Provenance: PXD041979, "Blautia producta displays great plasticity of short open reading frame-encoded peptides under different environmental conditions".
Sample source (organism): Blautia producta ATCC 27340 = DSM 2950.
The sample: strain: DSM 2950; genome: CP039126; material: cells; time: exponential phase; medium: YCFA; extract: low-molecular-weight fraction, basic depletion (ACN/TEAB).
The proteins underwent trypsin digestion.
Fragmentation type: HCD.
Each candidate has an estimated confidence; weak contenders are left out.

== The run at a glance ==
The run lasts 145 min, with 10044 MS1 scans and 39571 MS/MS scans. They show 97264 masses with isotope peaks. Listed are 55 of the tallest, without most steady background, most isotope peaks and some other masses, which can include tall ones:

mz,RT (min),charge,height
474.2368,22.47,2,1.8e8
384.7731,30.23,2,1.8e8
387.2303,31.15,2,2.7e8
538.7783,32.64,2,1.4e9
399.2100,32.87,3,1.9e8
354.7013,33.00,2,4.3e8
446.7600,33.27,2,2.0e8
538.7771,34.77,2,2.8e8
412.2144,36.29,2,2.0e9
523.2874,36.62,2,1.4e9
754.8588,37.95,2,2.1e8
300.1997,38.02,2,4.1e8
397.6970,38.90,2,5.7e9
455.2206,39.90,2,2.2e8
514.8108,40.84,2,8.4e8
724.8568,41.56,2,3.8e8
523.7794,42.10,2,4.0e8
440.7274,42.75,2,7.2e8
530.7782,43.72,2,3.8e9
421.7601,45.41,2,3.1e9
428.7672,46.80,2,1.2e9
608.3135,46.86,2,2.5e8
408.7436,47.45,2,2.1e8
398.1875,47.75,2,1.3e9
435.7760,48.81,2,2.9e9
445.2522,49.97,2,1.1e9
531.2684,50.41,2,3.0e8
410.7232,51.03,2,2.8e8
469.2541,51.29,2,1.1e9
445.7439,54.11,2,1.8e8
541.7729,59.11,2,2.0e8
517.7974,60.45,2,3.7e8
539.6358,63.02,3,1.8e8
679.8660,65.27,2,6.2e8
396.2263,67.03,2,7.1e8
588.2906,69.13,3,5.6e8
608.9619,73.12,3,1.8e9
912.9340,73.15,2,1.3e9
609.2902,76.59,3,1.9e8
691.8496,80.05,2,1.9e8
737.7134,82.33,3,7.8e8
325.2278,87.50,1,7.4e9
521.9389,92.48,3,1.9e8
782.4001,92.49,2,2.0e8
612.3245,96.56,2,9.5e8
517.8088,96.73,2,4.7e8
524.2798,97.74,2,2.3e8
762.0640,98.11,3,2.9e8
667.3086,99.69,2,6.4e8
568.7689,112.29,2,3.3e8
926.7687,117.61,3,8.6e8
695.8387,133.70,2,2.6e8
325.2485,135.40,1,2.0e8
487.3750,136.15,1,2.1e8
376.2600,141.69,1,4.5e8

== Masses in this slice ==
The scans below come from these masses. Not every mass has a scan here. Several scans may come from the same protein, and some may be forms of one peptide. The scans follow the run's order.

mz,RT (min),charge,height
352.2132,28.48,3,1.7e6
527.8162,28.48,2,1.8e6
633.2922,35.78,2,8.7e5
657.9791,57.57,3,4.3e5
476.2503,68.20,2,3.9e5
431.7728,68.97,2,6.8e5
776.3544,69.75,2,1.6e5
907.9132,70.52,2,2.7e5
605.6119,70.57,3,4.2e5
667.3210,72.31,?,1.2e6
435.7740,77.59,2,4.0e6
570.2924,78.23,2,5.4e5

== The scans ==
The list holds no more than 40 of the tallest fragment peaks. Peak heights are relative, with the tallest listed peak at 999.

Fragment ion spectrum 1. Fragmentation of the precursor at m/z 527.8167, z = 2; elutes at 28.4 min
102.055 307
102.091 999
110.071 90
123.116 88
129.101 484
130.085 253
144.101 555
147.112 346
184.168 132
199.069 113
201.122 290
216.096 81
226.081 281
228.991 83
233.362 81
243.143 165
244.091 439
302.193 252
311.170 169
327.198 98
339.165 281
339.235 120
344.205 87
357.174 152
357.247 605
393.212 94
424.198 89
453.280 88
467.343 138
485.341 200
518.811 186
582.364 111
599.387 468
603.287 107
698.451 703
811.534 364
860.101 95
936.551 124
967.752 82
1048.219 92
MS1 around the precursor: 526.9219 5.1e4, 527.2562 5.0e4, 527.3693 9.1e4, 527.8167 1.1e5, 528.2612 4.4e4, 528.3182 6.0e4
Leading candidate: ENLVNKPLK
Probability: 99%
Assigned peaks:
102.055 307 a1
102.091 999 n/a
110.071 90 n/a
123.116 88 n/a
129.101 484 y1-H2O
130.085 253 y1-NH3
144.101 555 n/a
147.112 346 y1
184.168 132 n/a
199.069 113 n/a
201.122 290 n/a
216.096 81 a2
226.081 281 b2-H2O
228.991 83 n/a
233.362 81 n/a
243.143 165 NK internal
244.091 439 b2
302.193 252 n/a
311.170 169 n/a
327.198 98 NLV internal
339.165 281 b3-H2O
339.235 120 y3-H2O
344.205 87 n/a
357.174 152 b3
357.247 605 y3
393.212 94 n/a
424.198 89 n/a
453.280 88 NKPL internal
467.343 138 n/a
485.341 200 y4
518.811 186 precursor-H2O(2+)
582.364 111 n/a
599.387 468 y5
603.287 107 n/a
698.451 703 y6
811.534 364 y7
860.101 95 n/a
936.551 124 n/a
967.752 82 n/a
1048.219 92 n/a

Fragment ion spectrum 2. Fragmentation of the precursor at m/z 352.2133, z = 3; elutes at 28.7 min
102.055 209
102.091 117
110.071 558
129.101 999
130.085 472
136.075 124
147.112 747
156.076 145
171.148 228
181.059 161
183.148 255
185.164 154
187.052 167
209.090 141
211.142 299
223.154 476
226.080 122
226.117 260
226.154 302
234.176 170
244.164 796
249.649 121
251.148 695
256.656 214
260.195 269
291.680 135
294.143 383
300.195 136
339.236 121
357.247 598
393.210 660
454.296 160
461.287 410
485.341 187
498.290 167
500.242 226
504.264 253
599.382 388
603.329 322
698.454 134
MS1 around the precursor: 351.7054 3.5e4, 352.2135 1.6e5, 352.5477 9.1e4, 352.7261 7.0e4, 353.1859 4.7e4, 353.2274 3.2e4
The same neutral mass as scan 1, in a different charge state and at about the same time. Recurring here: that scan's y1, y3, y4, y5 and y6.
Leading candidate: ENLVNKPLK
Probability: 99%
Assigned peaks:
102.055 209 a1
102.091 117 n/a
110.071 558 n/a
129.101 999 y1-H2O
130.085 472 y1-NH3
136.075 124 n/a
147.112 747 y1
156.076 145 n/a
171.148 228 n/a
181.059 161 n/a
183.148 255 n/a
185.164 154 n/a
187.052 167 n/a
209.090 141 n/a
211.142 299 n/a
223.154 476 n/a
226.080 122 b2-H2O
226.117 260 n/a
226.154 302 n/a
234.176 170 n/a
244.164 796 n/a
249.649 121 n/a
251.148 695 n/a
256.656 214 n/a
260.195 269 y2
291.680 135 y5-NH3(2+)
294.143 383 n/a
300.195 136 y5(2+)
339.236 121 y3-H2O
357.247 598 y3
393.210 660 n/a
454.296 160 n/a
461.287 410 n/a
485.341 187 y4
498.290 167 n/a
500.242 226 n/a
504.264 253 n/a
599.382 388 y5
603.329 322 n/a
698.454 134 y6

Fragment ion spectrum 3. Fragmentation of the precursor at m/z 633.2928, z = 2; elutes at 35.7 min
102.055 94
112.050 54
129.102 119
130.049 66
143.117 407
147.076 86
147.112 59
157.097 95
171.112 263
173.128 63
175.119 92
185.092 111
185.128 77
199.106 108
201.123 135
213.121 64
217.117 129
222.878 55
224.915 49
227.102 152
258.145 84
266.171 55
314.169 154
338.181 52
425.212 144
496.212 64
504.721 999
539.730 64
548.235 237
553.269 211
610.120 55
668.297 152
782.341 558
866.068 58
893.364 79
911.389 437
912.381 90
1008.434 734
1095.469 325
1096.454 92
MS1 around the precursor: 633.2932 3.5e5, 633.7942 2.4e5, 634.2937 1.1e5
Leading candidate: GLSPENDQSYR
Probability: 99%
Assigned peaks:
102.055 94 imm E
112.050 54 n/a
129.102 119 n/a
130.049 66 n/a
143.117 407 a2
147.076 86 n/a
147.112 59 n/a
157.097 95 SP-CO internal
171.112 263 b2
173.128 63 LS-CO internal
175.119 92 y1
185.092 111 SP internal
185.128 77 n/a
199.106 108 PE-CO internal
201.123 135 LS internal
213.121 64 n/a
217.117 129 n/a
222.878 55 n/a
224.915 49 n/a
227.102 152 PE internal
258.145 84 b3
266.171 55 n/a
314.169 154 n/a
338.181 52 y2
425.212 144 y3
496.212 64 y8-NH3(2+)
504.721 999 y8(2+)
539.730 64 y9-NH3(2+)
548.235 237 y9(2+)
553.269 211 y4
610.120 55 n/a
668.297 152 y5
782.341 558 y6
866.068 58 n/a
893.364 79 y7-H2O
911.389 437 y7
912.381 90 n/a
1008.434 734 y8
1095.469 325 y9
1096.454 92 n/a

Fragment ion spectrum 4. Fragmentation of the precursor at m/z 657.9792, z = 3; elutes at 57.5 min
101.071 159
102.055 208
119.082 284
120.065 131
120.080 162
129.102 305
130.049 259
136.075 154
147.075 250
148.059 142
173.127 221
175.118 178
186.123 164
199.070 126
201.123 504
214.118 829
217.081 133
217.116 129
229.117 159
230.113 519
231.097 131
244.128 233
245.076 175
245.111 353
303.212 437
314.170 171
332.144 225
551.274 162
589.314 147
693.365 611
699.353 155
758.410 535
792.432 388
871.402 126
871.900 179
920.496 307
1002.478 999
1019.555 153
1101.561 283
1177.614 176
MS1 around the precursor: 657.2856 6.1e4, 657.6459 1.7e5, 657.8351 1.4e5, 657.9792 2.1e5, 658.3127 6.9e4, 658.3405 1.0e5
Leading candidate: TQDNDGYSAVQVGFADKR selected as M+1
Probability: 98%
Assigned peaks:
101.071 159 imm Q
102.055 208 n/a
119.082 284 n/a
120.065 131 n/a
120.080 162 imm F
129.102 305 n/a
130.049 259 n/a
136.075 154 imm Y
147.075 250 n/a
148.059 142 n/a
173.127 221 n/a
175.118 178 y1
186.123 164 n/a
199.070 126 n/a
201.123 504 n/a
214.118 829 n/a
217.081 133 n/a
217.116 129 n/a
229.117 159 n/a
230.113 519 b2
231.097 131 n/a
244.128 233 n/a
245.076 175 n/a
245.111 353 n/a
303.212 437 y2
314.170 171 n/a
332.144 225 n/a
551.274 162 n/a
589.314 147 y11(2+)
693.365 611 y6
699.353 155 y13(2+)
758.410 535 n/a
792.432 388 y7
871.402 126 y16(2+)
871.900 179 y16(2+)+i
920.496 307 y8
1002.478 999 n/a
1019.555 153 y9
1101.561 283 n/a
1177.614 176 y11

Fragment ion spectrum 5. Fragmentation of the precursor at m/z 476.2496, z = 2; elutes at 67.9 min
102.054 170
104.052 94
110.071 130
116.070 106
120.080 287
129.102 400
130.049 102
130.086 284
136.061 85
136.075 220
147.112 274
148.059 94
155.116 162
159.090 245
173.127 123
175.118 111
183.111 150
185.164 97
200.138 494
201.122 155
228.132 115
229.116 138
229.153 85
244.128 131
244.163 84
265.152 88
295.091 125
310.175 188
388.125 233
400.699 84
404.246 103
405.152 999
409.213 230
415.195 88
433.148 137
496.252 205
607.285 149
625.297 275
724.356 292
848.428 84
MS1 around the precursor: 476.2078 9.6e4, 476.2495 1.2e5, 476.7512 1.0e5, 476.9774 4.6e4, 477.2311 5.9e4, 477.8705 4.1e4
Leading candidate: NLVEWYK
Probability: 99%
Assigned peaks:
102.054 170 imm E
104.052 94 n/a
110.071 130 n/a
116.070 106 n/a
120.080 287 n/a
129.102 400 y1-H2O
130.049 102 n/a
130.086 284 y1-NH3
136.061 85 n/a
136.075 220 imm Y
147.112 274 y1
148.059 94 n/a
155.116 162 n/a
159.090 245 imm W
173.127 123 n/a
175.118 111 n/a
183.111 150 n/a
185.164 97 n/a
200.138 494 a2
201.122 155 n/a
228.132 115 b2
229.116 138 n/a
229.153 85 n/a
244.128 131 n/a
244.163 84 n/a
265.152 88 n/a
295.091 125 n/a
310.175 188 y2
388.125 233 n/a
400.699 84 n/a
404.246 103 n/a
405.152 999 n/a
409.213 230 n/a
415.195 88 VEW internal
433.148 137 n/a
496.252 205 y3
607.285 149 y4-H2O
625.297 275 y4
724.356 292 y5
848.428 84 n/a

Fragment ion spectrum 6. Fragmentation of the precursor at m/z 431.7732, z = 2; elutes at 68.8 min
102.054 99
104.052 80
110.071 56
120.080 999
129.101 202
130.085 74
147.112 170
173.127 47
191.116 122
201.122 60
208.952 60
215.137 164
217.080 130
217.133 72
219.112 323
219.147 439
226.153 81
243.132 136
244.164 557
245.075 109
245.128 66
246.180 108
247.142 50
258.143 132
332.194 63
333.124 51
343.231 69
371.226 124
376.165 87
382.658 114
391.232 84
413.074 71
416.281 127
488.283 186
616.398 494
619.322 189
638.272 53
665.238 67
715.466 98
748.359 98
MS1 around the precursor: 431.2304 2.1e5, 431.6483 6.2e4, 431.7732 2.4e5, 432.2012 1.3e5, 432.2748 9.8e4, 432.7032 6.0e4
Leading candidate: FVSIGLVK
Probability: 99%
Assigned peaks:
102.054 99 n/a
104.052 80 n/a
110.071 56 n/a
120.080 999 imm F
129.101 202 y1-H2O
130.085 74 y1-NH3
147.112 170 y1
173.127 47 SI-CO internal
191.116 122 n/a
201.122 60 SI internal
208.952 60 n/a
215.137 164 n/a
217.080 130 n/a
217.133 72 n/a
219.112 323 n/a
219.147 439 a2
226.153 81 n/a
243.132 136 n/a
244.164 557 n/a
245.075 109 n/a
245.128 66 n/a
246.180 108 y2
247.142 50 b2
258.143 132 SIG internal
332.194 63 n/a
333.124 51 n/a
343.231 69 n/a
371.226 124 SIGL internal
376.165 87 n/a
382.658 114 n/a
391.232 84 n/a
413.074 71 n/a
416.281 127 y4
488.283 186 n/a
616.398 494 y6
619.322 189 n/a
638.272 53 n/a
665.238 67 n/a
715.466 98 y7
748.359 98 n/a

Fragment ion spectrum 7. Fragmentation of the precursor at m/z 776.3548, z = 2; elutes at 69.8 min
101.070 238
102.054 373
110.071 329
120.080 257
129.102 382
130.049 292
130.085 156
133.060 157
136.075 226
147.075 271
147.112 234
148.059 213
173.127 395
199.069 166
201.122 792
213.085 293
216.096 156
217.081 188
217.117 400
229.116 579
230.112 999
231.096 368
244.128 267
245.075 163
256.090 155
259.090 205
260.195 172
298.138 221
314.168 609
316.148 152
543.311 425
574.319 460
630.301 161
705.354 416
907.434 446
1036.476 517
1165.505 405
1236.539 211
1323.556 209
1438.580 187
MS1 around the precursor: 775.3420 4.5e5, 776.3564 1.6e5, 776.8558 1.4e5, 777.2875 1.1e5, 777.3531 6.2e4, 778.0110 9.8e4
Leading candidate: LDSAEEMAMGQEIK
Probability: 99%
Assigned peaks:
101.070 238 imm Q
102.054 373 imm E
110.071 329 n/a
120.080 257 n/a
129.102 382 y1-H2O
130.049 292 n/a
130.085 156 y1-NH3
133.060 157 n/a
136.075 226 n/a
147.075 271 n/a
147.112 234 y1
148.059 213 n/a
173.127 395 n/a
199.069 166 n/a
201.122 792 a2
213.085 293 n/a
216.096 156 n/a
217.081 188 n/a
217.117 400 n/a
229.116 579 b2
230.112 999 n/a
231.096 368 n/a
244.128 267 n/a
245.075 163 n/a
256.090 155 n/a
259.090 205 n/a
260.195 172 y2
298.138 221 b3-H2O
314.168 609 n/a
316.148 152 b3
543.311 425 n/a
574.319 460 y5
630.301 161 n/a
705.354 416 y6
907.434 446 y8
1036.476 517 y9
1165.505 405 y10
1236.539 211 y11
1323.556 209 n/a
1438.580 187 n/a

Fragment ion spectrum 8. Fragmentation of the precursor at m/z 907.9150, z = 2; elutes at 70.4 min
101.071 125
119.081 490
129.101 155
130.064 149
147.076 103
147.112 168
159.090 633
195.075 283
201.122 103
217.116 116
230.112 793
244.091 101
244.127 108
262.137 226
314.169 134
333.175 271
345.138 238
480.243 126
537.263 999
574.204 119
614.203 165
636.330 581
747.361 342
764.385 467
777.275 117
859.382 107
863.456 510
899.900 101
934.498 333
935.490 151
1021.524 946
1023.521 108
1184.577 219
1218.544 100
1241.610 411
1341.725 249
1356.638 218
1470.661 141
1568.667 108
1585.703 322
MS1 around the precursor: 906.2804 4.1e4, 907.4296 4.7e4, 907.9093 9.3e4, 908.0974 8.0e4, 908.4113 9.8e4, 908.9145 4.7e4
Leading candidate: TQDNDGYSAVQVGFADK
Probability: 99%
Assigned peaks:
101.071 125 imm Q
119.081 490 n/a
129.101 155 y1-H2O
130.064 149 n/a
147.076 103 n/a
147.112 168 y1
159.090 633 n/a
195.075 283 n/a
201.122 103 n/a
217.116 116 n/a
230.112 793 b2
244.091 101 QD internal
244.127 108 y2-H2O
262.137 226 y2
314.169 134 n/a
333.175 271 y3
345.138 238 b3
480.243 126 y4
537.263 999 y5
574.204 119 b5
614.203 165 b6-NH3
636.330 581 y6
747.361 342 y7-NH3
764.385 467 y7
777.275 117 n/a
859.382 107 n/a
863.456 510 y8
899.900 101 n/a
934.498 333 y9
935.490 151 n/a
1021.524 946 y10
1023.521 108 n/a
1184.577 219 y11
1218.544 100 n/a
1241.610 411 y12
1341.725 249 n/a
1356.638 218 y13
1470.661 141 y14
1568.667 108 y15-NH3
1585.703 322 y15

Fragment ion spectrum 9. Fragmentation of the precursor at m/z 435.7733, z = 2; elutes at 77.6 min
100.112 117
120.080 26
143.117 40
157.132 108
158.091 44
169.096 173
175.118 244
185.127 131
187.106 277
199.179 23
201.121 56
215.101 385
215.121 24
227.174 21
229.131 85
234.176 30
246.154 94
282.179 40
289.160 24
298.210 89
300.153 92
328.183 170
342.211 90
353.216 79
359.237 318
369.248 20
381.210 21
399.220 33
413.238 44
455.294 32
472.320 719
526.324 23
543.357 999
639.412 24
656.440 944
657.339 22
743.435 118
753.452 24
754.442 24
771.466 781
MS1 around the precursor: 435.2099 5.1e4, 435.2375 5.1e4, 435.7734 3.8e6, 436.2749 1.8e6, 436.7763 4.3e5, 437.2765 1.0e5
Leading candidate: VDLAILAR
Probability: 99%
Assigned peaks:
100.112 117 n/a
120.080 26 n/a
143.117 40 n/a
157.132 108 LA-CO internal
158.091 44 y1-NH3
169.096 173 n/a
175.118 244 y1
185.127 131 LA internal
187.106 277 a2
199.179 23 IL-CO internal
201.121 56 n/a
215.101 385 b2
215.121 24 n/a
227.174 21 IL internal
229.131 85 y2-NH3
234.176 30 n/a
246.154 94 y2
282.179 40 n/a
289.160 24 n/a
298.210 89 LAI internal
300.153 92 DLA internal
328.183 170 b3
342.211 90 y3-NH3
353.216 79 n/a
359.237 318 y3
369.248 20 AILA internal
381.210 21 b4-H2O
399.220 33 b4
413.238 44 DLAI internal
455.294 32 y4-NH3
472.320 719 y4
526.324 23 n/a
543.357 999 y5
639.412 24 y6-NH3
656.440 944 y6
657.339 22 n/a
743.435 118 n/a
753.452 24 y7-H2O
754.442 24 y7-NH3
771.466 781 y7

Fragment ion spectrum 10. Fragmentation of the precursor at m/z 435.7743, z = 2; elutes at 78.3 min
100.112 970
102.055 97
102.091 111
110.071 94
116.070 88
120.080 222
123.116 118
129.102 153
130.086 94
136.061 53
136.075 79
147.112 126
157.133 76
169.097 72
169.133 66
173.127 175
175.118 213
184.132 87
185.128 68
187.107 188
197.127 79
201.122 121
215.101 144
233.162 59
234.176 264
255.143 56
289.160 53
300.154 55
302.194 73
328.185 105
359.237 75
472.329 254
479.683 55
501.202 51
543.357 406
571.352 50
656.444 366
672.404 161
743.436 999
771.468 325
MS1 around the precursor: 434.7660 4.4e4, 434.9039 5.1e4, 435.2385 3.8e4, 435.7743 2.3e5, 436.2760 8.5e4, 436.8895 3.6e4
The same precursor as scan 9. Recurring here: scan 9's b2, b3, y1, y3, y5, y6 and y7.
Leading candidate: VDLAILAR
Probability: 99%
Assigned peaks:
100.112 970 n/a
102.055 97 n/a
102.091 111 n/a
110.071 94 n/a
116.070 88 n/a
120.080 222 n/a
123.116 118 n/a
129.102 153 n/a
130.086 94 n/a
136.061 53 n/a
136.075 79 n/a
147.112 126 n/a
157.133 76 n/a
169.097 72 n/a
169.133 66 n/a
173.127 175 n/a
175.118 213 y1
184.132 87 n/a
185.128 68 n/a
187.107 188 a2
197.127 79 n/a
201.122 121 n/a
215.101 144 b2
233.162 59 n/a
234.176 264 n/a
255.143 56 n/a
289.160 53 n/a
300.154 55 DLA internal
302.194 73 n/a
328.185 105 b3
359.237 75 y3
472.329 254 n/a
479.683 55 n/a
501.202 51 n/a
543.357 406 y5
571.352 50 n/a
656.444 366 y6
672.404 161 n/a
743.436 999 n/a
771.468 325 y7

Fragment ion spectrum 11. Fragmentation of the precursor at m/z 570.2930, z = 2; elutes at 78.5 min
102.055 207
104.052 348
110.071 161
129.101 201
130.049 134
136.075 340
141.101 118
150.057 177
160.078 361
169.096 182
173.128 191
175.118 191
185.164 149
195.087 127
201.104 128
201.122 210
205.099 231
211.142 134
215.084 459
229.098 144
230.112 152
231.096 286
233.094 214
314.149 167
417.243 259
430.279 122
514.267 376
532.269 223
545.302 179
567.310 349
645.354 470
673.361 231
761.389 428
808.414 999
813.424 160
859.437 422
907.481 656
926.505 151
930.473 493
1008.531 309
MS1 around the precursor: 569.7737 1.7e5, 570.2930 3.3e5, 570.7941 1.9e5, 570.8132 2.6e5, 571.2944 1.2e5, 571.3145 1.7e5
Leading candidate: MTVYIDLER
Probability: 99%
Assigned peaks:
102.055 207 imm E
104.052 348 imm M
110.071 161 n/a
129.101 201 n/a
130.049 134 n/a
136.075 340 imm Y
141.101 118 n/a
150.057 177 n/a
160.078 361 n/a
169.096 182 n/a
173.128 191 TV-CO internal
175.118 191 y1
185.164 149 n/a
195.087 127 n/a
201.104 128 n/a
201.122 210 TV internal
205.099 231 a2
211.142 134 n/a
215.084 459 b2-H2O
229.098 144 n/a
230.112 152 n/a
231.096 286 n/a
233.094 214 b2
314.149 167 b3-H2O
417.243 259 y3
430.279 122 n/a
514.267 376 n/a
532.269 223 y4
545.302 179 n/a
567.310 349 n/a
645.354 470 y5
673.361 231 n/a
761.389 428 n/a
808.414 999 y6
813.424 160 n/a
859.437 422 n/a
907.481 656 y7
926.505 151 n/a
930.473 493 n/a
1008.531 309 y8

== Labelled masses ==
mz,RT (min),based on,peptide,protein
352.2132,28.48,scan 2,ENLVNKPLK,rplC
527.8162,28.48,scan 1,ENLVNKPLK,rplC
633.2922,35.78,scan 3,GLSPENDQSYR,nagB
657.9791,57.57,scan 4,TQDNDGYSAVQVGFADKR selected as M+1,rplC
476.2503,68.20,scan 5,NLVEWYK,nagB
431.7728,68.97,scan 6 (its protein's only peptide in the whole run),FVSIGLVK,2'-5' RNA ligase family protein (A0ABX6J4G7) (rests on one peptide)
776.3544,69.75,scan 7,LDSAEEMAMGQEIK,rplC
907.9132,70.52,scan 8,TQDNDGYSAVQVGFADK,rplC
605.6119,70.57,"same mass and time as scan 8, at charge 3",TQDNDGYSAVQVGFADK,rplC
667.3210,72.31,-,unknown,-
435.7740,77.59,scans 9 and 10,VDLAILAR,Helix-turn-helix transcriptional regulator (A0ABX6J8G6)
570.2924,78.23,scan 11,MTVYIDLER,Helix-turn-helix transcriptional regulator (A0ABX6J8G6)

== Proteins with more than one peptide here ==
- Scans 1, 2, 4, 7 and 8: 4 peptides of Large ribosomal subunit protein uL3 (rplC, A0ABX6JBR1). These scans cover residues 40-66 and 85-98 of its 211 residues.
- Scans 3 and 5: 2 peptides of Glucosamine-6-phosphate deaminase (nagB, A0ABX6J6F7). These scans cover residues 46-52 and 71-81 of its 242 residues.
- Scans 9, 10 and 11: 2 peptides of Helix-turn-helix transcriptional regulator (GXM18_08725, A0ABX6J8G6). These scans cover residues 1-9 and 43-50 of its 66 residues.